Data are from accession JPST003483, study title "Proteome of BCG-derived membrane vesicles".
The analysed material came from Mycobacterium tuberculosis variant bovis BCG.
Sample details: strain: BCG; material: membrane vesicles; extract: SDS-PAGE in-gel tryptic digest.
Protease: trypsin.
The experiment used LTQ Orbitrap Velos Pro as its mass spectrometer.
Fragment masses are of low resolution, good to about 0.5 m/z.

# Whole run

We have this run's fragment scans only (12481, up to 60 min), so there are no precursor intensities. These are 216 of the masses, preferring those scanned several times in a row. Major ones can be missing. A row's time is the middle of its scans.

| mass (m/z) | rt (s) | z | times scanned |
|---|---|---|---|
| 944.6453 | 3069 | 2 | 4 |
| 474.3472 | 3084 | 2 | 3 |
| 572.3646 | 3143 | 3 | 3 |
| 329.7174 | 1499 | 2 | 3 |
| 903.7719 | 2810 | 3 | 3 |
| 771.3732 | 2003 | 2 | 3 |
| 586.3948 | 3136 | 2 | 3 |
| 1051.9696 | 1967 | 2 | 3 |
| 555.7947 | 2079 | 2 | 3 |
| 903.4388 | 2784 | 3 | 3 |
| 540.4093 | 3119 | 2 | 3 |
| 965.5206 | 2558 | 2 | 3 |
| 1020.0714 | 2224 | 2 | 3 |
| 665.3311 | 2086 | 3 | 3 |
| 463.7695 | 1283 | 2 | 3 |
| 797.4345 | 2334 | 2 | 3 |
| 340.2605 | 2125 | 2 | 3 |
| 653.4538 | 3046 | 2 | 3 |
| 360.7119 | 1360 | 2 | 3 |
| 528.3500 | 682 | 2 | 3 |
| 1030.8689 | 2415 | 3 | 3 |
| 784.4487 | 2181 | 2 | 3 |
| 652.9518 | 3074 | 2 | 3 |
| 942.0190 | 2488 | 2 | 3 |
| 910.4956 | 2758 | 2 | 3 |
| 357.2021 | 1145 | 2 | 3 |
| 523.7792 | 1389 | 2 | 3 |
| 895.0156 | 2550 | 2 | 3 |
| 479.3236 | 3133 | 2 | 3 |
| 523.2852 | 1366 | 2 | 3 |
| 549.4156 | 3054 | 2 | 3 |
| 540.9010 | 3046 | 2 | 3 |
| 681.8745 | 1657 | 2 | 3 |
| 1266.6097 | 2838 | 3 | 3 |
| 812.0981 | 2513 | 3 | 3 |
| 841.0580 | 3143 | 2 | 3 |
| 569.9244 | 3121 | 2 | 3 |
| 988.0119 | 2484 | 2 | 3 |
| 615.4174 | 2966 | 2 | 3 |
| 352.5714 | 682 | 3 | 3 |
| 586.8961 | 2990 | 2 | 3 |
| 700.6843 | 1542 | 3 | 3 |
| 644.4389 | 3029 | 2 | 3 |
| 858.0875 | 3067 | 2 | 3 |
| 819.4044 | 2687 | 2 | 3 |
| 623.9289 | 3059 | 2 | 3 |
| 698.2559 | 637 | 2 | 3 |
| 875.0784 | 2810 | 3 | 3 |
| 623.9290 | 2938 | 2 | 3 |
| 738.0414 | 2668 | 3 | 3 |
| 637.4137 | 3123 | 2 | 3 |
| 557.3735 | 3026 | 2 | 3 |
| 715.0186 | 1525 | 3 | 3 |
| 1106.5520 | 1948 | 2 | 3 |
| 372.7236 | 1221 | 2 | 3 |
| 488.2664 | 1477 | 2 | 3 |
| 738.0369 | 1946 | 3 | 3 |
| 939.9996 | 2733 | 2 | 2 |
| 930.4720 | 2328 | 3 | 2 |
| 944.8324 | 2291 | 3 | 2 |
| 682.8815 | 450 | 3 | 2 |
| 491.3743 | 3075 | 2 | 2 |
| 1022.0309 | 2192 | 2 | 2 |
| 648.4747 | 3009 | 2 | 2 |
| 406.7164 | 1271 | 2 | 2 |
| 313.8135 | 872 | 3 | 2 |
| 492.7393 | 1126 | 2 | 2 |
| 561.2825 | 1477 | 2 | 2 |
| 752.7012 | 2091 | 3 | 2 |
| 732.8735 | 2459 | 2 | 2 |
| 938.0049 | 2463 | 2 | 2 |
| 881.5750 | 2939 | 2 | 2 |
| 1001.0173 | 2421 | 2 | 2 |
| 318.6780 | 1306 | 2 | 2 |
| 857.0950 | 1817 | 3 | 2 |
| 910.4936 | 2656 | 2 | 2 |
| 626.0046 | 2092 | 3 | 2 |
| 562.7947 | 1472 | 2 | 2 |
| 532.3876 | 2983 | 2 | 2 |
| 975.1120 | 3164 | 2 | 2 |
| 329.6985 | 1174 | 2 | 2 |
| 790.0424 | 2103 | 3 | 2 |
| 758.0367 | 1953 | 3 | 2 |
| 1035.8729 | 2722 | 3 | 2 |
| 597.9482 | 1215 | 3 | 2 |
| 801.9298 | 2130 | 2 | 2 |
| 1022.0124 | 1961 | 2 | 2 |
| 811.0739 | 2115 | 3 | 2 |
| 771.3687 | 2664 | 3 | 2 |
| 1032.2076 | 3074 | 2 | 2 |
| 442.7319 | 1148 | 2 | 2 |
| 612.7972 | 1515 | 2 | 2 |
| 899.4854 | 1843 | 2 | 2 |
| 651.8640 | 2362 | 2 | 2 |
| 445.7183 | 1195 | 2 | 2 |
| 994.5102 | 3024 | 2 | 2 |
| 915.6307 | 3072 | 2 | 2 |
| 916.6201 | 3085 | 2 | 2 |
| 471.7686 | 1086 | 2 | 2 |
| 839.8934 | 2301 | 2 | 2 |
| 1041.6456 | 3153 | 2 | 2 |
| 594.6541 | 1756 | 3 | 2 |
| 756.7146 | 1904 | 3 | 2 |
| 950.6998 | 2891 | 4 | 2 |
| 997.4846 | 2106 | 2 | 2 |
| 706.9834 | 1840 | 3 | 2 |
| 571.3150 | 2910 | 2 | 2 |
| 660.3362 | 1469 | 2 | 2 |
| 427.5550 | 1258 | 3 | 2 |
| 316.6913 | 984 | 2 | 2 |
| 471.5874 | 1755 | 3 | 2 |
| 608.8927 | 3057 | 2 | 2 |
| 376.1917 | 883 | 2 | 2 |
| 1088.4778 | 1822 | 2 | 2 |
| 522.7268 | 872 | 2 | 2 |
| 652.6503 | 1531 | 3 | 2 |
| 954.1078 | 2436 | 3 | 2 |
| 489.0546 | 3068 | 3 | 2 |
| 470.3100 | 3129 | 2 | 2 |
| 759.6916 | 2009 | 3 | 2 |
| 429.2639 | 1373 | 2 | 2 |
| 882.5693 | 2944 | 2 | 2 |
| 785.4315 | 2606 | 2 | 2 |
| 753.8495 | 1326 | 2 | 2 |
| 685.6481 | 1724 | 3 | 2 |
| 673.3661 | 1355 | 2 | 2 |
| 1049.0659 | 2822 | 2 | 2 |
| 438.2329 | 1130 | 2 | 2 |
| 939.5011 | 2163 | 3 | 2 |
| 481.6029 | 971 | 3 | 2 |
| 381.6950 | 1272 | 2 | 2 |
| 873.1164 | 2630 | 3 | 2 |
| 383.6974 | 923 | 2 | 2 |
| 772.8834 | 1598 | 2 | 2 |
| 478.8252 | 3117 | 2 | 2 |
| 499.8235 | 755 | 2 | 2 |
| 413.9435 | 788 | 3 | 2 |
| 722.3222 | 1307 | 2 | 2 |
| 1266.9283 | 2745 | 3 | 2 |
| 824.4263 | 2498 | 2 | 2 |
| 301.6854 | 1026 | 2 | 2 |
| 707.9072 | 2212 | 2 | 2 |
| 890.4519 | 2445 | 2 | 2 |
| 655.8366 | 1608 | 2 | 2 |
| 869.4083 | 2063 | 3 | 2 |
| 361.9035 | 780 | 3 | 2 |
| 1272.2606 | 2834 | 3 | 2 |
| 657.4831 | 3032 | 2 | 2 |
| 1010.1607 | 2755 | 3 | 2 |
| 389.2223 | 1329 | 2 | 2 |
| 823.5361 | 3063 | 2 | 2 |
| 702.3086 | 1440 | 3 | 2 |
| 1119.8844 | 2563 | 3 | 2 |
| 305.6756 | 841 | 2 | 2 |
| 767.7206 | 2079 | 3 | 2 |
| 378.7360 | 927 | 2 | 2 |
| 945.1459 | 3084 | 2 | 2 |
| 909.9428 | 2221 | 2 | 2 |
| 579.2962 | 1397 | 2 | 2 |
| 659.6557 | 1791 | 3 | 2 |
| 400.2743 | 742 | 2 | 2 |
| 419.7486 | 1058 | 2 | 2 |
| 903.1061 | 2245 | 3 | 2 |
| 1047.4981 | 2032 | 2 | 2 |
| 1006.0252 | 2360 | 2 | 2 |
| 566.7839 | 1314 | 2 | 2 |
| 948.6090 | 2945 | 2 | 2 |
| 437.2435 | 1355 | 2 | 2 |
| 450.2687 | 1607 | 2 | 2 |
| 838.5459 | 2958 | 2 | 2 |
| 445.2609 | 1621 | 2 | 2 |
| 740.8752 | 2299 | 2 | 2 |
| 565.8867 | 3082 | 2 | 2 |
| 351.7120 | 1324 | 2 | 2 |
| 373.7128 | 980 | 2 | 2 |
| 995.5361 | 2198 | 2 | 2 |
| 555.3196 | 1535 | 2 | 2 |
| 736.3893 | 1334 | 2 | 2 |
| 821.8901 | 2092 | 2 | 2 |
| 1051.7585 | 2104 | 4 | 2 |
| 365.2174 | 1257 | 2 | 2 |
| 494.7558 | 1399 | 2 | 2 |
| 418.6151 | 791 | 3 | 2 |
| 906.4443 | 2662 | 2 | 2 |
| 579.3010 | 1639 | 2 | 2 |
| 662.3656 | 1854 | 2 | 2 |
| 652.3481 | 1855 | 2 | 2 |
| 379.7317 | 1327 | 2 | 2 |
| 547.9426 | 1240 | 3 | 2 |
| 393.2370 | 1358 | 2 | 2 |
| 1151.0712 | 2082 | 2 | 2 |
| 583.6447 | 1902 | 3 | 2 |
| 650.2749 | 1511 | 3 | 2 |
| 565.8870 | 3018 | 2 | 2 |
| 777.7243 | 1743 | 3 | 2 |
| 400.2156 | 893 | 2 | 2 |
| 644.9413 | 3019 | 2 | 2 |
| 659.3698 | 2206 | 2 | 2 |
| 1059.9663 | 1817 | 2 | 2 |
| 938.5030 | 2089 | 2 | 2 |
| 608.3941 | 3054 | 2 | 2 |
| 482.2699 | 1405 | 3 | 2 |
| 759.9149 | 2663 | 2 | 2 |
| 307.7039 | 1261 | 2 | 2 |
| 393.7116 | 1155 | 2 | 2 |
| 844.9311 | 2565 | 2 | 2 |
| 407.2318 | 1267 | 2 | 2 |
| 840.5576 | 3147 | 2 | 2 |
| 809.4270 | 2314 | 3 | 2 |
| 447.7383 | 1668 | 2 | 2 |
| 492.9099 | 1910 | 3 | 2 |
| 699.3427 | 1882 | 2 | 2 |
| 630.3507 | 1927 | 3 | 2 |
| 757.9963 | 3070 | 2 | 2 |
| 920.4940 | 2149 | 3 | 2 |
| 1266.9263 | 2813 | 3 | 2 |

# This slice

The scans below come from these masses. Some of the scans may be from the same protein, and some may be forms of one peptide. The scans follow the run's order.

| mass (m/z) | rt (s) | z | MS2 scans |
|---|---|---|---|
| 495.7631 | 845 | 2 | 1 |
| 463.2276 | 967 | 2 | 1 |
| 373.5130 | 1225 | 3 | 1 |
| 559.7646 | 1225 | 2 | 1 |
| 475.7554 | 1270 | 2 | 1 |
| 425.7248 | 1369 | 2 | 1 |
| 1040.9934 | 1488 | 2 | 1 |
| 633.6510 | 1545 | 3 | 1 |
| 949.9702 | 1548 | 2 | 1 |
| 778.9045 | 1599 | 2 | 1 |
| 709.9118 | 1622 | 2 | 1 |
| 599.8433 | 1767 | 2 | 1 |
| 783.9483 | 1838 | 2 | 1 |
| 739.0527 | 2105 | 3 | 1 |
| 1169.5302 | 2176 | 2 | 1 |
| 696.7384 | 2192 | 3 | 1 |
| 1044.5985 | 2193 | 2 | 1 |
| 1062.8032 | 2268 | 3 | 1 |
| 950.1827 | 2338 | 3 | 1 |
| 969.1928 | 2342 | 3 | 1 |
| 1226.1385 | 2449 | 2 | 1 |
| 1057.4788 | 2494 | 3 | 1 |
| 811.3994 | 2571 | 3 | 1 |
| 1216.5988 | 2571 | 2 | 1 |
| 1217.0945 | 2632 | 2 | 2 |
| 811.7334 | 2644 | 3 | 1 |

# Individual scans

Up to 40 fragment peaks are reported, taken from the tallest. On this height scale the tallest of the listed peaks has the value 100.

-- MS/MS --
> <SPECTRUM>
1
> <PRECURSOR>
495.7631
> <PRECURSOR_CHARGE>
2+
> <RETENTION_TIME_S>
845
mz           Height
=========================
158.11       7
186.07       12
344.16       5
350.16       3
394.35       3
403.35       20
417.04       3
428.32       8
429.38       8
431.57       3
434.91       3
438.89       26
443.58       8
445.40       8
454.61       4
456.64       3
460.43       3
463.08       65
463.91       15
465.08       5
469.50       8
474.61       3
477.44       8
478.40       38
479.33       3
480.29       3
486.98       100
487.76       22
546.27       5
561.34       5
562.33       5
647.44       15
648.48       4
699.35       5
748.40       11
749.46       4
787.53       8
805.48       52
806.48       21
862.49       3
Fragment matches: y4 at 445.40; y6 at 647.44; y7 at 748.40; y8 at 805.48; y8++ at 403.35; y9++ at 438.89; b2 at 186.07; b4 at 344.16; b6 at 546.27; y4-NH3 at 428.32; y8-H2O at 787.53; b8-NH3 at 699.35; a2 at 158.11; prec-H2O++ at 486.98; y6 M+1 at 648.48; y7 M+1 at 749.46; y8 M+1 at 806.48
Potential peptides:
1. NAGTSDVAKK (99%)
Source protein: Heme uptake protein MmpL11 (mmpL11, P9WJT9)

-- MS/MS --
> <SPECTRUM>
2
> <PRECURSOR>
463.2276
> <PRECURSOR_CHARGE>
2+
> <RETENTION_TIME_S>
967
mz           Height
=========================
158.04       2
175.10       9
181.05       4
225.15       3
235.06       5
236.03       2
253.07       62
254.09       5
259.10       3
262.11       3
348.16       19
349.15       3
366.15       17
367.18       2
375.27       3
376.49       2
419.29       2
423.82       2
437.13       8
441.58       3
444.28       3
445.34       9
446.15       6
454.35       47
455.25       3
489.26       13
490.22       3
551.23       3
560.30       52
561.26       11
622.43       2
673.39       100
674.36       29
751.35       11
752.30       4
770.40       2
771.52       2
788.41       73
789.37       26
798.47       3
Fragment matches: y1 at 175.10; y3 at 375.27; y4 at 489.26; y5 at 560.30; y6 at 673.39; y7 at 788.41; b2 at 253.07; b3 at 366.15; b4 at 437.13; b5 at 551.23; b6 at 622.43; b7 at 751.35; y7-H2O at 770.40; b2-H2O at 235.06; b3-H2O at 348.16; b4-H2O at 419.29; a2 at 225.15; prec-H2O++ at 454.35; b3 M+1 at 367.18; y4 M+1 at 490.22; y5 M+1 at 561.26; y6 M+1 at 674.36; b7 M+1 at 752.30; y7 M+1 at 789.37
Potential peptides:
1. HDIANAER (99%)
Source protein: Heme uptake protein MmpL11 (mmpL11, P9WJT9)

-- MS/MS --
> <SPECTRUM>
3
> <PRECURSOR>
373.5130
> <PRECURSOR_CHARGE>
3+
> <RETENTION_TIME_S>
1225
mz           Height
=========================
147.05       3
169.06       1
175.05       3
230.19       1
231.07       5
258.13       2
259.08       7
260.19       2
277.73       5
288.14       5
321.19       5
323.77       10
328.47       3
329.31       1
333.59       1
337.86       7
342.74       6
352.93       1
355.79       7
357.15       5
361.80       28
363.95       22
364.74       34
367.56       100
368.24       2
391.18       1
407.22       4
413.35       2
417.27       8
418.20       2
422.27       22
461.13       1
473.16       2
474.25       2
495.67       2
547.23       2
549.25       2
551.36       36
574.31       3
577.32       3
Fragment matches: y1 at 175.05; y2 at 288.14; y3 at 417.27; y4++ at 277.73; y5++ at 321.19; y6++ at 364.74; y7++ at 422.27; b2-NH3 at 259.08; prec-H2O+++ at 367.56; y3 M+1 at 418.20
Potential peptides:
1. QFDSSHEIR (99%)
Source protein: Heme uptake protein MmpL11 (mmpL11, P9WJT9)

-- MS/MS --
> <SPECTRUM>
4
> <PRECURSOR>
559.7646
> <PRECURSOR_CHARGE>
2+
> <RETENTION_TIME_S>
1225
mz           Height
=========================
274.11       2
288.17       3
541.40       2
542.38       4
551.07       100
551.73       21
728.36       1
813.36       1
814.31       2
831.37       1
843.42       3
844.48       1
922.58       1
Fragment matches: y2 at 288.17; y7 at 843.42; b7 at 831.37; b7-H2O at 813.36; b7-NH3 at 814.31; prec-H2O++ at 551.07; prec-NH3++ at 551.73; y7 M+1 at 844.48
Potential peptides:
1. QFDSSHEIR (90%)
Source protein: Heme uptake protein MmpL11 (mmpL11, P9WJT9)

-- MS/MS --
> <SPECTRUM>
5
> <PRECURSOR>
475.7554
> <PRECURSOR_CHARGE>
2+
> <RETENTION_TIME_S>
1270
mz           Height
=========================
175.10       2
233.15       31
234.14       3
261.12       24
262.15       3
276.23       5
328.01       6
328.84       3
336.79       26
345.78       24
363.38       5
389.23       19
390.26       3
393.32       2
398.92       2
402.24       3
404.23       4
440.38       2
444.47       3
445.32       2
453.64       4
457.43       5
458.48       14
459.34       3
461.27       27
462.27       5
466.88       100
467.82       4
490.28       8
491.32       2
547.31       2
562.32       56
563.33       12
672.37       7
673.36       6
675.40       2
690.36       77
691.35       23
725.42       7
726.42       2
Fragment matches: y1 at 175.10; y2 at 276.23; y3 at 404.23; y4 at 461.27; y5 at 562.32; y6 at 690.36; y6++ at 345.78; y7++ at 402.24; b2 at 261.12; b3 at 389.23; b4 at 490.28; b5 at 547.31; b6 at 675.40; y6-H2O at 672.37; y6-H2O++ at 336.79; a2 at 233.15; prec-H2O++ at 466.88; b3 M+1 at 390.26; b4 M+1 at 491.32; y5 M+1 at 563.33; y6 M+1 at 691.35
Potential peptides:
1. FLQTGQTR (99%)
Source protein: Heme uptake protein MmpL11 (mmpL11, P9WJT9)

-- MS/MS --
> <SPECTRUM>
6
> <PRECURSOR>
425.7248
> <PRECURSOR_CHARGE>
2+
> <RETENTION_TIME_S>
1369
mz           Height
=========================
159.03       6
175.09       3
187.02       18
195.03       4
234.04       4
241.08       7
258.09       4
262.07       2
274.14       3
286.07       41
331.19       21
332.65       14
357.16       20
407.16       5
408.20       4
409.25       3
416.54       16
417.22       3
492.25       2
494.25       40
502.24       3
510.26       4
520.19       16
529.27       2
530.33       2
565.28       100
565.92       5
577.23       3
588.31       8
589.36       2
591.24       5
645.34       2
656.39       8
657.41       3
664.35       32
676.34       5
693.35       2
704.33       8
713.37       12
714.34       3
Fragment matches: y1 at 175.09; y2 at 274.14; y3 at 331.19; y4 at 494.25; y5 at 565.28; y6 at 664.35; y6++ at 332.65; b2 at 187.02; b3 at 286.07; b4 at 357.16; b5 at 520.19; b6 at 577.23; b7 at 676.34; b5-H2O at 502.24; a2 at 159.03; a3 at 258.09; a5 at 492.25; prec-H2O++ at 416.54
Potential peptides:
1. DAVAYGVR (99%)
Source protein: Heme uptake protein MmpL11 (mmpL11, P9WJT9)

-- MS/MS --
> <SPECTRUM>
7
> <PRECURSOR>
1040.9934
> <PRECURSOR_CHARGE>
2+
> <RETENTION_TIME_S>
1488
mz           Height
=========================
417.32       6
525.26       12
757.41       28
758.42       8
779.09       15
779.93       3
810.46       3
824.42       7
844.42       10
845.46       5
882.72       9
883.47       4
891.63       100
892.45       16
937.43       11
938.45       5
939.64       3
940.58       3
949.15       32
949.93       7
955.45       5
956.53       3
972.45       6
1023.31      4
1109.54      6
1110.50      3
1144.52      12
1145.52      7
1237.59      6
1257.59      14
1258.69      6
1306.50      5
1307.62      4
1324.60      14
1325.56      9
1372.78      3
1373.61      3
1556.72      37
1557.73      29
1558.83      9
Fragment matches: y4 at 417.32; y8 at 757.41; y9 at 844.42; y10 at 972.45; y12 at 1144.52; y13 at 1257.59; y14 at 1372.78; y16 at 1556.72; y16++ at 779.09; y18++ at 891.63; y19++ at 949.15; b5 at 525.26; b8 at 824.42; b9 at 937.43; b11 at 1109.54; b12 at 1237.59; b13 at 1324.60; y10-NH3 at 955.45; b13-H2O at 1306.50; y8 M+1 at 758.42; y9 M+1 at 845.46; b9 M+1 at 938.45; y10-NH3 M+1 at 956.53; b11 M+1 at 1110.50; y12 M+1 at 1145.52; y13 M+1 at 1258.69; b13 M+1 at 1325.56; y14 M+1 at 1373.61; y16 M+1 at 1557.73
Potential peptides:
1. LADPQPSDLGDQSPGADAQAK (99%)
Source protein: Heme uptake protein MmpL11 (mmpL11, P9WJT9)

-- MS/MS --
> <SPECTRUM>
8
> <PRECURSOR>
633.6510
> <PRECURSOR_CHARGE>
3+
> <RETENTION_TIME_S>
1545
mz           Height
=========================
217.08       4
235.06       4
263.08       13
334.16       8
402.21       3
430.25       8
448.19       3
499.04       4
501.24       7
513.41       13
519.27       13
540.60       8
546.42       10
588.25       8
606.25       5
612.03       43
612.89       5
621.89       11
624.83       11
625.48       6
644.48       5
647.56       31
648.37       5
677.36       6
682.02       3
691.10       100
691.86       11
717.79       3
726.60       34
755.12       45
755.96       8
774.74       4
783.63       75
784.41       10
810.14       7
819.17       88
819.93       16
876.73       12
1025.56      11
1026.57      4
Fragment matches: y4 at 430.25; y6 at 644.48; y9++ at 499.04; y11++ at 612.03; y12++ at 647.56; y13++ at 691.10; y14++ at 726.60; y15++ at 755.12; y16++ at 783.63; y17++ at 819.17; y17+++ at 546.42; y18++ at 876.73; b2 at 263.08; b3 at 334.16; b5 at 448.19; b6 at 519.27; b7 at 606.25; b8 at 677.36; y13-H2O++ at 682.02; y17-H2O++ at 810.14; b6-H2O at 501.24; b7-H2O at 588.25; a2 at 235.06
Potential peptides:
1. FDAGGASAPEHSQTIAAIR (99%)
Source protein: Heme uptake protein MmpL11 (mmpL11, P9WJT9)

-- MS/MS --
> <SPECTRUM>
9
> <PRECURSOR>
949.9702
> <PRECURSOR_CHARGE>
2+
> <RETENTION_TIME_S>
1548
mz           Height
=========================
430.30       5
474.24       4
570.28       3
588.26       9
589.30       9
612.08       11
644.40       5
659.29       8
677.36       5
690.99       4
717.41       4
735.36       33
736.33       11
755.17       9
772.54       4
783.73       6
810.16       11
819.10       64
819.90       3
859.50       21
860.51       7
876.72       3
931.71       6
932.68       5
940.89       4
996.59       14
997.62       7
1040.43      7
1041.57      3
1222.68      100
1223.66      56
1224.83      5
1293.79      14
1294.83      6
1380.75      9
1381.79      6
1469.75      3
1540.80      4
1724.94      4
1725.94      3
Same neutral mass as scan 8, at another charge and at about the same time. The peaks in common include scan 8's y4, y6, y11++, y13++, y15++, y16++, y17++ and y18++.
Fragment matches: y4 at 430.30; y6 at 644.40; y7 at 772.54; y8 at 859.50; y9 at 996.59; y11 at 1222.68; y11++ at 612.08; y12 at 1293.79; y13 at 1380.75; y13++ at 690.99; y15++ at 755.17; y16++ at 783.73; y17++ at 819.10; y18++ at 876.72; b8 at 677.36; b11 at 1040.43; b15 at 1469.75; b15++ at 735.36; b16 at 1540.80; b18 at 1724.94; y14-H2O++ at 717.41; y17-H2O++ at 810.16; b7-H2O at 588.26; b7-NH3 at 589.30; b8-H2O at 659.29; prec-H2O++ at 940.89; y8 M+1 at 860.51; y9 M+1 at 997.62; b11 M+1 at 1041.57; y11 M+1 at 1223.66; y12 M+1 at 1294.83; y13 M+1 at 1381.79; b18 M+1 at 1725.94
Potential peptides:
1. FDAGGASAPEHSQTIAAIR (99%)
Source protein: Heme uptake protein MmpL11 (mmpL11, P9WJT9)

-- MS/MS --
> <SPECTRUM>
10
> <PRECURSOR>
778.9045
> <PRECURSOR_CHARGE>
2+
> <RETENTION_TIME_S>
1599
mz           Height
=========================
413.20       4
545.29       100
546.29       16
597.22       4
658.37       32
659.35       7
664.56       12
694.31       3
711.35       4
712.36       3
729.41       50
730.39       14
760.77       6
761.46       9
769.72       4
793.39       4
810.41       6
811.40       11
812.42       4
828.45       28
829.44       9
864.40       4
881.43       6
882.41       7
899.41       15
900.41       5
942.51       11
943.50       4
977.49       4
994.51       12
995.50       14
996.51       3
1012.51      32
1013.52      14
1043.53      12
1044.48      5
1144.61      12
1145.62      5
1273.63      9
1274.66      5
Fragment matches: y5 at 545.29; y6 at 658.37; y7 at 729.41; y9 at 942.51; y10 at 1043.53; y11 at 1144.61; y12 at 1273.63; b4 at 413.20; b9 at 899.41; b10 at 1012.51; b6-H2O at 597.22; b9-H2O at 881.43; b9-NH3 at 882.41; b10-H2O at 994.51; b10-NH3 at 995.50; b8-NH3 or y8-NH3 at 811.40; y8 or b8 at 828.45; y5 M+1 at 546.29; y6 M+1 at 659.35; y7 M+1 at 730.39; b9 M+1 at 900.41; y9 M+1 at 943.50; b10-NH3 M+1 at 996.51; b10 M+1 at 1013.52; y10 M+1 at 1044.48; y11 M+1 at 1145.62; y12 M+1 at 1274.66
Potential peptides:
1. SPVETTNVALPTGDR (99%)
Source protein: Heme uptake protein MmpL11 (mmpL11, P9WJT9)

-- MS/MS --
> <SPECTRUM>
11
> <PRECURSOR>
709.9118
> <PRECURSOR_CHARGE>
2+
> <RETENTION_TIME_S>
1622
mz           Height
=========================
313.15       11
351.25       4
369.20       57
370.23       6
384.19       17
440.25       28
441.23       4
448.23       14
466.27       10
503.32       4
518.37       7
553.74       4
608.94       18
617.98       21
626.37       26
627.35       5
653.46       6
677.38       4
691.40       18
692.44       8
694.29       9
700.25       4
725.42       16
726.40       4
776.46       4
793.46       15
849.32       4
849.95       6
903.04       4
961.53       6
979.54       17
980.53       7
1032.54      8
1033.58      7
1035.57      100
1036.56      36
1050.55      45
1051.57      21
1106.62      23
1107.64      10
Fragment matches: y3 at 369.20; y4 at 440.25; y6 at 626.37; y7 at 725.42; y10 at 1035.57; y10++ at 518.37; y11 at 1106.62; y11++ at 553.74; y12++ at 617.98; y13++ at 653.46; b3 at 313.15; b4 at 384.19; b7 at 694.29; b8 at 793.46; b10 at 979.54; b11 at 1050.55; y3-H2O at 351.25; y12-H2O++ at 608.94; b7-NH3 at 677.38; b8-NH3 at 776.46; b10-H2O at 961.53; b11-H2O at 1032.54; y3 M+1 at 370.23; y4 M+1 at 441.23; y6 M+1 at 627.35; y7 M+1 at 726.40; b10 M+1 at 980.53; y10 M+1 at 1036.56; b11 M+1 at 1051.57; y11 M+1 at 1107.64
Potential peptides:
1. IAQAPNVVSVAPPR (99%)
Source protein: Heme uptake protein MmpL11 (mmpL11, P9WJT9)

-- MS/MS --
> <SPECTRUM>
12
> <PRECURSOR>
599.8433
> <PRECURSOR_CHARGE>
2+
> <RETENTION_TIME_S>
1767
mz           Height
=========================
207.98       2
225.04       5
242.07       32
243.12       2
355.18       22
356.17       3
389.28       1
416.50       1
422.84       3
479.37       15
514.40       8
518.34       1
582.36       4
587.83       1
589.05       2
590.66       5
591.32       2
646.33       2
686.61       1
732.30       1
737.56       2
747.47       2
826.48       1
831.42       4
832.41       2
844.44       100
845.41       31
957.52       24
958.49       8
Fragment matches: y3 at 389.28; y8 at 844.44; y8++ at 422.84; y9 at 957.52; y9++ at 479.37; b2 at 242.07; b3 at 355.18; b2-NH3 at 225.04; a6 at 582.36; b3 M+1 at 356.17; y8 M+1 at 845.41; y9 M+1 at 958.49
Potential peptides:
1. LQIPTGAETLR (99%)
Source protein: Heme uptake protein MmpL11 (mmpL11, P9WJT9)

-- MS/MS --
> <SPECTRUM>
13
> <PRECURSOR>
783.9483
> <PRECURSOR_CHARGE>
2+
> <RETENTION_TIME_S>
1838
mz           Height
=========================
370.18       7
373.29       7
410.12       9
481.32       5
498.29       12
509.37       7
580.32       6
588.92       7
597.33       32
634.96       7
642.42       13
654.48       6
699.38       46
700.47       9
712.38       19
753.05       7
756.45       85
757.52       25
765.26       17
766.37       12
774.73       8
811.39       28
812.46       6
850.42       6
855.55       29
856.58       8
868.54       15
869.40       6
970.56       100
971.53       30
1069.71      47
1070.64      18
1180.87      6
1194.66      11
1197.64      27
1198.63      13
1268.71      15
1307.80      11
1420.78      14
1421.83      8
Fragment matches: y3 at 373.29; y6 at 642.42; y7 at 699.38; y8 at 756.45; y9 at 855.55; y10 at 970.56; y11 at 1069.71; y12 at 1197.64; y13 at 1268.71; y13++ at 634.96; b5 at 370.18; b6 at 498.29; b7 at 597.33; b8 at 712.38; b9 at 811.39; b10 at 868.54; b14 at 1194.66; b15 at 1307.80; b16 at 1420.78; b6-NH3 at 481.32; b7-NH3 at 580.32; b10-H2O at 850.42; y7 M+1 at 700.47; y8 M+1 at 757.52; b9 M+1 at 812.46; y9 M+1 at 856.58; b10 M+1 at 869.40; y10 M+1 at 971.53; y11 M+1 at 1070.64; y12 M+1 at 1198.63; b16 M+1 at 1421.83
Potential peptides:
1. VAGAAQVDVGGPTALIK (99%)
Source protein: Heme uptake protein MmpL11 (mmpL11, P9WJT9)

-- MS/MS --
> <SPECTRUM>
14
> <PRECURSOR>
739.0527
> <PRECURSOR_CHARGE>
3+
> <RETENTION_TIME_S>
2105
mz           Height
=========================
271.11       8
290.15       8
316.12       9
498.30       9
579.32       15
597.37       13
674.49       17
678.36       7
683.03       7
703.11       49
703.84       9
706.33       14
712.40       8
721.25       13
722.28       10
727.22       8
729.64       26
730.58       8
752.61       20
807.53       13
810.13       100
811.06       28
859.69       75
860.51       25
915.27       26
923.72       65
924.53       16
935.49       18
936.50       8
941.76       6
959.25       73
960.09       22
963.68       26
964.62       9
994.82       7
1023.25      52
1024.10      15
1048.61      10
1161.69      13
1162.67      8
Compared with scan 13, this peptide measures about 648.25 Da heavier. Shared peaks include that scan's b6, b7 and b8. Moved by the same mass, divided by the ion's charge: that scan's y13++ to 959.25 (y18++ here).
Fragment matches: y2 at 290.15; y12++ at 674.49; y13++ at 703.11; y14++ at 752.61; y15++ at 810.13; y16++ at 859.69; y17++ at 923.72; y18++ at 959.25; y19++ at 994.82; y20++ at 1023.25; y21+++ at 706.33; b6 at 498.30; b7 at 597.37; b8 at 712.40; b20++ at 963.68; b7-H2O at 579.32; a4 at 271.11
Potential peptides:
1. VAGAAQVDVGGPTALIKDFDDR (90%)
Source protein: Heme uptake protein MmpL11 (mmpL11, P9WJT9)

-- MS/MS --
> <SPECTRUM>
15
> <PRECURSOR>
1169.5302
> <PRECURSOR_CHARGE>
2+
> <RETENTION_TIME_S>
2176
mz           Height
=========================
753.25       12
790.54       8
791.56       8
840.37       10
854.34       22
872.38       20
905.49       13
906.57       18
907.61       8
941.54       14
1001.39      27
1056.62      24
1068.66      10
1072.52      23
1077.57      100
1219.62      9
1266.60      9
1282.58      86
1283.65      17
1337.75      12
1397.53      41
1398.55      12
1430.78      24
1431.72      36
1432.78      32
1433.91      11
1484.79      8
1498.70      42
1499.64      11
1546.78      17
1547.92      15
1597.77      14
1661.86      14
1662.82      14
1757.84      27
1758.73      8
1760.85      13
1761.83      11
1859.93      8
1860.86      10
Fragment matches: y7 at 753.25; y8 at 854.34; y9 at 1001.39; y10 at 1072.52; y12 at 1282.58; y13 at 1397.53; y14 at 1498.70; y15 at 1597.77; y16 at 1757.84; y20++ at 1077.57; b8 at 840.37; b9 at 941.54; b10 at 1056.62; b12 at 1266.60; b13 at 1337.75; b14 at 1484.79; b18 at 1859.93; y15-H2O++ at 790.54; y20-H2O++ at 1068.66; y12 M+1 at 1283.65; y13 M+1 at 1398.55; y14 M+1 at 1499.64; y16 M+1 at 1758.73; b18 M+1 at 1860.86
Potential peptides:
1. LAPDAIC[Carbamidomethyl]VTDPLAFTGC[Carbamidomethyl]GC[Carbamidomethyl]DGK (99%)
Source protein: Heme uptake protein MmpL11 (mmpL11, P9WJT9)

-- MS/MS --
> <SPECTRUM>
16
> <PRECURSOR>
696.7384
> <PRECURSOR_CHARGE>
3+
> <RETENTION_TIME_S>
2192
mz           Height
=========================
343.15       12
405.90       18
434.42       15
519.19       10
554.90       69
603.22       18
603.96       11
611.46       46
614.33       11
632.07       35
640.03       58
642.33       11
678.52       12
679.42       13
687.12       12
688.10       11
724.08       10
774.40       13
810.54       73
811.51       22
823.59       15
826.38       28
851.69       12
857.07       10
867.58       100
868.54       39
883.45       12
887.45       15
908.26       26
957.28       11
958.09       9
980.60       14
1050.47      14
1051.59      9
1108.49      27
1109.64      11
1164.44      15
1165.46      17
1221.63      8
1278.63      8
Fragment matches: y5 at 614.33; y7 at 810.54; y7++ at 405.90; y8 at 867.58; y8++ at 434.42; y12++ at 603.22; y13++ at 632.07; y15++ at 724.08; y17++ at 823.59; b8 at 642.33; b10 at 826.38; b11 at 883.45; b13++ at 519.19; b15 at 1221.63; b15++ at 611.46; b16 at 1278.63; b16++ at 640.03; b20++ at 851.69; b21++ at 908.26; y11++ or b14++ at 554.90; b17-H2O++ or y14-H2O++ at 679.42; y9 or b12 at 980.60; b14 or y11 at 1108.49; y7 M+1 at 811.51; y8 M+1 at 868.54
Potential peptides:
1. TGAAAAAQALGPGALGPVQVLVR (99%)
Source protein: Heme uptake protein MmpL11 (mmpL11, P9WJT9)

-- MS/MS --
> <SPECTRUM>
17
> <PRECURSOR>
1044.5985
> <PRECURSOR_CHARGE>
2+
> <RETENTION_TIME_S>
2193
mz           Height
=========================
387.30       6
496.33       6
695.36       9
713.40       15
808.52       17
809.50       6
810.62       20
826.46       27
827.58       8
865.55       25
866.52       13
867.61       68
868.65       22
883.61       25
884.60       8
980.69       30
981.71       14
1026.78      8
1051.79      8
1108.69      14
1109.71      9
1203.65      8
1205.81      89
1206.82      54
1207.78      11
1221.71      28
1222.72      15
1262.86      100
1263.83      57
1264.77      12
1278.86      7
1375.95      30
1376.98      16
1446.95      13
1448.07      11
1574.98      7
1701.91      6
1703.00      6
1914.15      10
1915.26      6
The same neutral mass as scan 16, at another charge and at about the same time. The peaks in common include scan 16's b10, b11, b15, b16, y7 and y8.
Fragment matches: y3 at 387.30; y7 at 810.62; y8 at 867.61; y9 at 980.69; y10 at 1051.79; y12 at 1205.81; y13 at 1262.86; y14 at 1375.95; y15 at 1446.95; b9 at 713.40; b10 at 826.46; b11 at 883.61; b15 at 1221.71; b16 at 1278.86; b20 at 1701.91; b22 at 1914.15; b7-H2O at 496.33; b9-H2O at 695.36; b10-H2O at 808.52; b11-H2O at 865.55; b15-H2O at 1203.65; b14 or y11 at 1108.69; b10 M+1 at 827.58; y8 M+1 at 868.65; b11 M+1 at 884.60; y9 M+1 at 981.71; y12 M+1 at 1206.82; b15 M+1 at 1222.72; y13 M+1 at 1263.83; y14 M+1 at 1376.98; y15 M+1 at 1448.07; b20 M+1 at 1703.00; b22 M+1 at 1915.26
Potential peptides:
1. TGAAAAAQALGPGALGPVQVLVR (99%)
Source protein: Heme uptake protein MmpL11 (mmpL11, P9WJT9)

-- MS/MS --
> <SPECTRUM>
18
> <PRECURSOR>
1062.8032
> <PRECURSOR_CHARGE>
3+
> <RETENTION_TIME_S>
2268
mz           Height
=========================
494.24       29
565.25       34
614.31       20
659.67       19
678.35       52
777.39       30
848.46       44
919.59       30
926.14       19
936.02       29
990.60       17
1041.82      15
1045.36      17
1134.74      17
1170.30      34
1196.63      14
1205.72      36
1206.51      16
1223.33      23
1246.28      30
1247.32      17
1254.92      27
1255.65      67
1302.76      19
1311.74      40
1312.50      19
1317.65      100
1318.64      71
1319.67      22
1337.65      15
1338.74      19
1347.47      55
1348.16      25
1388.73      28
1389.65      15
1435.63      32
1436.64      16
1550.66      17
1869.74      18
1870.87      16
Fragment matches: y4 at 494.24; y5 at 565.25; y6 at 678.35; y7 at 777.39; y8 at 848.46; y9 at 919.59; y10 at 990.60; y13 at 1317.65; y14 at 1388.73; y18++ at 926.14; b11 at 1223.33; b13 at 1435.63; b14 at 1550.66; b17 at 1869.74; b21++ at 1134.74; b22++ at 1170.30; b23++ at 1205.72; b24++ at 1254.92; b25++ at 1311.74; b26++ at 1347.47; b23-H2O++ at 1196.63; b24-H2O++ at 1246.28; b25-H2O++ at 1302.76; y13++ or b12-H2O++ at 659.67; y13 M+1 at 1318.64; y14 M+1 at 1389.65; b13 M+1 at 1436.64; b17 M+1 at 1870.87
Potential peptides:
1. NSSHDYADFADLVDTM[Oxidation]APETAAAVLAGM[Oxidation]DR (90%)
Source protein: Heme uptake protein MmpL11 (mmpL11, P9WJT9)

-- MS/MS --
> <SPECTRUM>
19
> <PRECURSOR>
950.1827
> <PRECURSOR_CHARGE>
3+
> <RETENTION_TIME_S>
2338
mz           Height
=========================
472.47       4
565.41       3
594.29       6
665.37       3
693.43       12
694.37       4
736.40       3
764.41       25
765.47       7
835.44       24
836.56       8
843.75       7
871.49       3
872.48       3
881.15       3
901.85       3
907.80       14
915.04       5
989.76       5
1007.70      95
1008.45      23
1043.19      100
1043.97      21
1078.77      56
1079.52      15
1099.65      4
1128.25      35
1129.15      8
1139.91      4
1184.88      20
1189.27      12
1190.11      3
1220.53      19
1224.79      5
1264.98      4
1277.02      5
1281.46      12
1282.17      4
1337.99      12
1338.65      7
Fragment matches: y4 at 472.47; y8 at 871.49; y10 at 1099.65; y16++ at 881.15; y18++ at 1007.70; y19++ at 1043.19; y20++ at 1078.77; y21++ at 1128.25; y22++ at 1184.88; y23++ at 1220.53; y26+++ at 907.80; b7 at 594.29; b8 at 693.43; b9 at 764.41; b10 at 835.44; b20++ at 989.76; b24++ at 1189.27; b25++ at 1224.79; b26++ at 1281.46; b27++ at 1337.99; a8 at 665.37; a9 at 736.40; b8 M+1 at 694.37; b9 M+1 at 765.47; b10 M+1 at 836.56
Potential peptides:
1. GAPALALVAAPRPDASYQDIDNAVALLR (99%)
Source protein: Heme uptake protein MmpL11 (mmpL11, P9WJT9)

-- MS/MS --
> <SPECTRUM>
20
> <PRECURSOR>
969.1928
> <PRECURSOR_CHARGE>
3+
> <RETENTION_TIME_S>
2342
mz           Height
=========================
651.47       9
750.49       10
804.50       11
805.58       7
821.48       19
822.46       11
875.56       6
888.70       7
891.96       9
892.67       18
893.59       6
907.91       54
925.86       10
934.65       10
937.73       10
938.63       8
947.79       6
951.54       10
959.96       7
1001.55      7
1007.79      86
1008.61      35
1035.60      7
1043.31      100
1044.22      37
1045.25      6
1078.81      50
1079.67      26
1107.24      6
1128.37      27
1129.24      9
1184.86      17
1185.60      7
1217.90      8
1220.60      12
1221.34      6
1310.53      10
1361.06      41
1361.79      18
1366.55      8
Fragment matches: y18++ at 1007.79; y19++ at 1043.31; y20++ at 1078.81; y21++ at 1128.37; y22++ at 1184.86; y23++ at 1220.60; y26++ at 1361.06; y26+++ at 907.91; b7 at 651.47; b8 at 750.49; b9 at 821.48; b10 at 892.67; b24++ at 1217.90; b27++ at 1366.55; b9 M+1 at 822.46; b10 M+1 at 893.59
Potential peptides:
1. [Carbamidomethyl]-GAPALALVAAPRPDASYQDIDNAVALLR (40%)
Source protein: Heme uptake protein MmpL11 (mmpL11, P9WJT9), if the peptide is right

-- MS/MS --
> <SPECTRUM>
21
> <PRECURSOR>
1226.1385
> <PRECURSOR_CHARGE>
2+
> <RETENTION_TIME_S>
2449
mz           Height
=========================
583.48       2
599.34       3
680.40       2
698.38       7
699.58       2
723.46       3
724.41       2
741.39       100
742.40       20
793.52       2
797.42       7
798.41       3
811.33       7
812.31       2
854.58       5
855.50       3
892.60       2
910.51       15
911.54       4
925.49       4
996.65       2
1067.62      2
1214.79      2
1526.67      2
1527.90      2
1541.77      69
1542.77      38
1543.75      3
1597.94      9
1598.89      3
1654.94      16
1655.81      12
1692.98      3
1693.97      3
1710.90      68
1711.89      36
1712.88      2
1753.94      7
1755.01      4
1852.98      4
Fragment matches: y7 at 741.39; y8 at 854.58; y9 at 925.49; y10 at 996.65; y11 at 1067.62; y12 at 1214.79; y15 at 1541.77; y16 at 1654.94; y17 at 1753.94; y18 at 1852.98; b6 at 599.34; b7 at 698.38; b8 at 797.42; b9 at 910.51; b15 at 1526.67; b16 at 1597.94; b17 at 1710.90; b7-H2O at 680.40; b9-H2O at 892.60; b17-H2O at 1692.98; y7 M+1 at 742.40; b8 M+1 at 798.41; y8 M+1 at 855.50; b9 M+1 at 911.54; y15 M+1 at 1542.77; b16 M+1 at 1598.89; y16 M+1 at 1655.81; b17-H2O M+1 at 1693.97; b17 M+1 at 1711.89; y17 M+1 at 1755.01
Potential peptides:
1. VDLGDVVVIPDDFAAAIPPSADVR (90%)
Source protein: Heme uptake protein MmpL11 (mmpL11, P9WJT9)

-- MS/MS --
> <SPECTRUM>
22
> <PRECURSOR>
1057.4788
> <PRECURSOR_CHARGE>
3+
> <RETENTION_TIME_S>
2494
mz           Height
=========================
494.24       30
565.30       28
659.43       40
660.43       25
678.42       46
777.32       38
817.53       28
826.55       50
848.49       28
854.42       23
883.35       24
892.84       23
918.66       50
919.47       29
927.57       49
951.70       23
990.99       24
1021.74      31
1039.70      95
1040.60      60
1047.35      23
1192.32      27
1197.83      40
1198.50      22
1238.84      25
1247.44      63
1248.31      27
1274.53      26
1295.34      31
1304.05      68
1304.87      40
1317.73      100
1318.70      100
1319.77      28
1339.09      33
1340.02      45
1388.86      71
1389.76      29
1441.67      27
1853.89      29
Against scan 18, this peptide measures about 15.97 Da lighter. Recurring here: scan 18's y4, y5, y6, y7, y8, y13 and y14. Shifted by that mass, divided by the ion's charge: scan 18's b17 to 1853.89, b23++ to 1197.83, b25++ to 1304.05, b26++ to 1339.09.
Fragment matches: y4 at 494.24; y5 at 565.30; y6 at 678.42; y7 at 777.32; y8 at 848.49; y13 at 1317.73; y13++ at 659.43; y14 at 1388.86; y23++ at 1198.50; b15++ at 826.55; b17 at 1853.89; b17++ at 927.57; b23++ at 1197.83; b24++ at 1247.44; b25++ at 1304.05; b26++ at 1339.09; b15-H2O++ at 817.53; b16-H2O++ or b16-NH3++ at 883.35; y14 M+1 at 1389.76
Potential peptides:
1. NSSHDYADFADLVDTMAPETAAAVLAGM[Oxidation]DR (90%)
Source protein: Heme uptake protein MmpL11 (mmpL11, P9WJT9)

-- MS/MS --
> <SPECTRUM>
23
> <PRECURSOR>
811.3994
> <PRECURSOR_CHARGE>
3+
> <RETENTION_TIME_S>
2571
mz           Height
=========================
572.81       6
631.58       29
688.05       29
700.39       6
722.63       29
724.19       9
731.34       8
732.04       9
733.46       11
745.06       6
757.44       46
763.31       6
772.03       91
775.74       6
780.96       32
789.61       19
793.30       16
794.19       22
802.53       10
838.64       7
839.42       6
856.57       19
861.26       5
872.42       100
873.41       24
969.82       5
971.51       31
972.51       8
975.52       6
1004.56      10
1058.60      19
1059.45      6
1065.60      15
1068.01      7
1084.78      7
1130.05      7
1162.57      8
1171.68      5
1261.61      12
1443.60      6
Fragment matches: y7 at 757.44; y8 at 872.42; y9 at 971.51; y10 at 1058.60; y11 at 1171.68; b10 at 1004.56; b12 at 1162.57; b13 at 1261.61; b13++ at 631.58; b14++ at 688.05; b15++ at 731.34; b16++ at 780.96; b17++ at 838.64; b21++ at 1065.60; b12-H2O++ at 572.81; b15-H2O++ at 722.63; y9 M+1 at 972.51; y10 M+1 at 1059.45
Potential peptides:
1. FADDNGSALLSAVLSVDPEDLGAR (90%)
Source protein: Heme uptake protein MmpL11 (mmpL11, P9WJT9)

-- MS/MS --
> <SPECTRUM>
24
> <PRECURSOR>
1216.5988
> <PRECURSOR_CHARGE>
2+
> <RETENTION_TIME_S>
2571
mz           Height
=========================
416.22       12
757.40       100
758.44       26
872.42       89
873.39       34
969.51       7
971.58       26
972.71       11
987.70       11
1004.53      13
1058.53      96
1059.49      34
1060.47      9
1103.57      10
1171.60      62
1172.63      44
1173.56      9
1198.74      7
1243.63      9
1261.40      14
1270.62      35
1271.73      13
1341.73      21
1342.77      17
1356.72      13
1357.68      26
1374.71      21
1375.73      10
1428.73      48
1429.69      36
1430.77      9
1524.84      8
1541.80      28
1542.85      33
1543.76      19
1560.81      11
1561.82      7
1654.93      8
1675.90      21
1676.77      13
The same neutral mass as scan 23, at another charge and at about the same time. Shared peaks include that scan's b10, y7, y8, y9, y10 and y11.
Fragment matches: y4 at 416.22; y7 at 757.40; y8 at 872.42; y9 at 971.58; y10 at 1058.53; y11 at 1171.60; y12 at 1270.62; y13 at 1341.73; y14 at 1428.73; y15 at 1541.80; y16 at 1654.93; b10 at 1004.53; b14 at 1374.71; b16 at 1560.81; b17 at 1675.90; y15-NH3 at 1524.84; b13-H2O at 1243.63; b14-H2O at 1356.72; b14-NH3 at 1357.68; b16-H2O at 1542.85; y7 M+1 at 758.44; y8 M+1 at 873.39; y9 M+1 at 972.71; y10 M+1 at 1059.49; y11 M+1 at 1172.63; y12 M+1 at 1271.73; y13 M+1 at 1342.77; b14 M+1 at 1375.73; y14 M+1 at 1429.69; b16 M+1 at 1561.82; b17 M+1 at 1676.77
Potential peptides:
1. FADDNGSALLSAVLSVDPEDLGAR (90%)
Source protein: Heme uptake protein MmpL11 (mmpL11, P9WJT9)

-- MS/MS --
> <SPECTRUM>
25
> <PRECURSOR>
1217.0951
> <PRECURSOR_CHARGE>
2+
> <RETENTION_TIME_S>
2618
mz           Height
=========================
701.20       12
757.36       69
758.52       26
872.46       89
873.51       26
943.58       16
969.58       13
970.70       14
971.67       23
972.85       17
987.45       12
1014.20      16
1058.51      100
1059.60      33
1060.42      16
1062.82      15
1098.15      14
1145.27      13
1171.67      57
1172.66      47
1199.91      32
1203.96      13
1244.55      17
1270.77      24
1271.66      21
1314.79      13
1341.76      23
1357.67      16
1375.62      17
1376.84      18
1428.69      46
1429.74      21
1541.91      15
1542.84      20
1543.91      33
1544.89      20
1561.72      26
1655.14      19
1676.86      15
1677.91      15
Against scan 24, this peptide measures about 0.99 Da heavier. Shared peaks include scan 24's y9, y10, y11, y12, y13, y14, y15 and y16.
Fragment matches: y7 at 757.36; y8 at 872.46; y9 at 971.67; y10 at 1058.51; y11 at 1171.67; y12 at 1270.77; y13 at 1341.76; y14 at 1428.69; y15 at 1541.91; y16 at 1655.14; b14 at 1375.62; b16 at 1561.72; b17 at 1676.86; b10-H2O at 987.45; b13-H2O at 1244.55; b14-H2O at 1357.67; b16-H2O at 1543.91; y7 M+1 at 758.52; y8 M+1 at 873.51; y9 M+1 at 972.85; y10 M+1 at 1059.60; y11 M+1 at 1172.66; y12 M+1 at 1271.66; y14 M+1 at 1429.74; b17 M+1 at 1677.91
Potential peptides:
1. FADDN[Deamidated]GSALLSAVLSVDPEDLGAR (80%)
Source protein: Heme uptake protein MmpL11 (mmpL11, P9WJT9), if the peptide is right

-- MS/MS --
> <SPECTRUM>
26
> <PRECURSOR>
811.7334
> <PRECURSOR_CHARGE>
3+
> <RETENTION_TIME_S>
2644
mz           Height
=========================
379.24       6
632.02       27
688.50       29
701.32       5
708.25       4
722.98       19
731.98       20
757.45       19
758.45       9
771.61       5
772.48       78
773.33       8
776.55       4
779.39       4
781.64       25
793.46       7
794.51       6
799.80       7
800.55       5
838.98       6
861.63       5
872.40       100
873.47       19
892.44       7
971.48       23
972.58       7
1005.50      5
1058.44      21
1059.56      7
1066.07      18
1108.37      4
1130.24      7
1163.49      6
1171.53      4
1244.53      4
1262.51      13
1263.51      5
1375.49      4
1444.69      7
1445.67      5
Relative to scan 24, the neutral mass is about 1.00 Da heavier. Recurring here: that scan's y7, y8, y9, y10 and y11.
Fragment matches: y7 at 757.45; y7++ at 379.24; y8 at 872.40; y9 at 971.48; y10 at 1058.44; y11 at 1171.53; y15++ at 771.61; y22++ at 1108.37; b7 at 708.25; b8 at 779.39; b9 at 892.44; b10 at 1005.50; b12 at 1163.49; b13 at 1262.51; b13++ at 632.02; b14 at 1375.49; b14++ at 688.50; b15++ at 731.98; b16++ at 781.64; b17++ at 838.98; b21++ at 1066.07; b23++ at 1130.24; b13-H2O at 1244.53; b15-H2O at 1444.69; b15-H2O++ at 722.98; b16-H2O++ at 772.48; y7 M+1 at 758.45; y8 M+1 at 873.47; y9 M+1 at 972.58; y10 M+1 at 1059.56; b13 M+1 at 1263.51
Potential peptides:
1. FADDN[Deamidated]GSALLSAVLSVDPEDLGAR (80%)
Source protein: Heme uptake protein MmpL11 (mmpL11, P9WJT9), if the peptide is right

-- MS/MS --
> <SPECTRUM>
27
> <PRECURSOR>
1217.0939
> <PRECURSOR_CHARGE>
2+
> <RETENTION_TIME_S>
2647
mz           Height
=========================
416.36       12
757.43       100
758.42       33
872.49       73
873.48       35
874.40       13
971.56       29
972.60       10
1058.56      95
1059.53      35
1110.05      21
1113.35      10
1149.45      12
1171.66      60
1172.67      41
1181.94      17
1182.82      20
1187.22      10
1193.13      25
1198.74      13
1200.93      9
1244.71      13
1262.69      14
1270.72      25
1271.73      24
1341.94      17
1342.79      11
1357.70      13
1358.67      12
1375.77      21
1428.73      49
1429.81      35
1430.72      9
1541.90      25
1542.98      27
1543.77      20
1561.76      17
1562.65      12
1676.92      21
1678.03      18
Relative to scan 24, this peptide measures about 0.99 Da heavier. Recurring here: that scan's y8, y9, y10, y11, y12, y13, y14 and y15.
Fragment matches: y4 at 416.36; y7 at 757.43; y8 at 872.49; y9 at 971.56; y10 at 1058.56; y11 at 1171.66; y12 at 1270.72; y13 at 1341.94; y14 at 1428.73; y15 at 1541.90; b13 at 1262.69; b14 at 1375.77; b16 at 1561.76; b17 at 1676.92; b13-H2O at 1244.71; b14-H2O at 1357.70; y7 M+1 at 758.42; y8 M+1 at 873.48; y9 M+1 at 972.60; y10 M+1 at 1059.53; y11 M+1 at 1172.67; y12 M+1 at 1271.73; y13 M+1 at 1342.79; y14 M+1 at 1429.81; y15 M+1 at 1542.98; b16 M+1 at 1562.65; b17 M+1 at 1678.03
Potential peptides:
1. FADDN[Deamidated]GSALLSAVLSVDPEDLGAR (70%)
Source protein: Heme uptake protein MmpL11 (mmpL11, P9WJT9), if the peptide is right

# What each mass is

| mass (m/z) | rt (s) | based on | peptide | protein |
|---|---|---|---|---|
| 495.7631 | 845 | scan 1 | NAGTSDVAKK | mmpL11 |
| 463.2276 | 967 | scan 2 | HDIANAER | mmpL11 |
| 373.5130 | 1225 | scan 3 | QFDSSHEIR | mmpL11 |
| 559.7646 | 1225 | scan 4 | QFDSSHEIR | mmpL11 |
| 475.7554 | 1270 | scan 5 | FLQTGQTR | mmpL11 |
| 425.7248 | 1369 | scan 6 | DAVAYGVR | mmpL11 |
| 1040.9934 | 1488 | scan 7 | LADPQPSDLGDQSPGADAQAK | mmpL11 |
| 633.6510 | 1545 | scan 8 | FDAGGASAPEHSQTIAAIR | mmpL11 |
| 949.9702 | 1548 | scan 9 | FDAGGASAPEHSQTIAAIR | mmpL11 |
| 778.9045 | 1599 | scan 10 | SPVETTNVALPTGDR | mmpL11 |
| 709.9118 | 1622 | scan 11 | IAQAPNVVSVAPPR | mmpL11 |
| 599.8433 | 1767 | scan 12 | LQIPTGAETLR | mmpL11 |
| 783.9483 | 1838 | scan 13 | VAGAAQVDVGGPTALIK | mmpL11 |
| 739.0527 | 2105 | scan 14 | VAGAAQVDVGGPTALIKDFDDR | mmpL11 |
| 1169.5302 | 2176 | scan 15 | LAPDAIC[Carbamidomethyl]VTDPLAFTGC[Carbamidomethyl]GC[Carbamidomethyl]DGK | mmpL11 |
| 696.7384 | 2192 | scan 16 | TGAAAAAQALGPGALGPVQVLVR | mmpL11 |
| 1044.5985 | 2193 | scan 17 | TGAAAAAQALGPGALGPVQVLVR | mmpL11 |
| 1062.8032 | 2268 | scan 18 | NSSHDYADFADLVDTM[Oxidation]APETAAAVLAGM[Oxidation]DR | mmpL11 |
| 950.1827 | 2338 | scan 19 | GAPALALVAAPRPDASYQDIDNAVALLR | mmpL11 |
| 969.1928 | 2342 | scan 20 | [Carbamidomethyl]-GAPALALVAAPRPDASYQDIDNAVALLR (only a guess) | mmpL11, if the peptide is right |
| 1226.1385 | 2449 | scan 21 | VDLGDVVVIPDDFAAAIPPSADVR | mmpL11 |
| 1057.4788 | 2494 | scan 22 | NSSHDYADFADLVDTMAPETAAAVLAGM[Oxidation]DR | mmpL11 |
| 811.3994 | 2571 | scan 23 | FADDNGSALLSAVLSVDPEDLGAR | mmpL11 |
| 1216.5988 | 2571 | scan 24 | FADDNGSALLSAVLSVDPEDLGAR | mmpL11 |
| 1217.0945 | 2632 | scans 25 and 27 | FADDN[Deamidated]GSALLSAVLSVDPEDLGAR (uncertain) | mmpL11, if the peptide is right |
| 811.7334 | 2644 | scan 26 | FADDN[Deamidated]GSALLSAVLSVDPEDLGAR (uncertain) | mmpL11, if the peptide is right |

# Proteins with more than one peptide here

- Scans 1, 2, 3, 4, 5, 6, 7, 8, 9, 10, 11, 12, 13, 14, 15, 16, 17, 18, 19, 21, 22, 23 and 24: 18 peptides of Heme uptake protein MmpL11 (mmpL11, P9WJT9). These scans cover residues 64-91, 127-136, 176-183, 399-449, 452-489, 502-523, 622-637, 722-745, 757-778, 842-867, 877-906 and 926-946 of its 966 residues. Scans 20, 25, 26 and 27 may belong here too.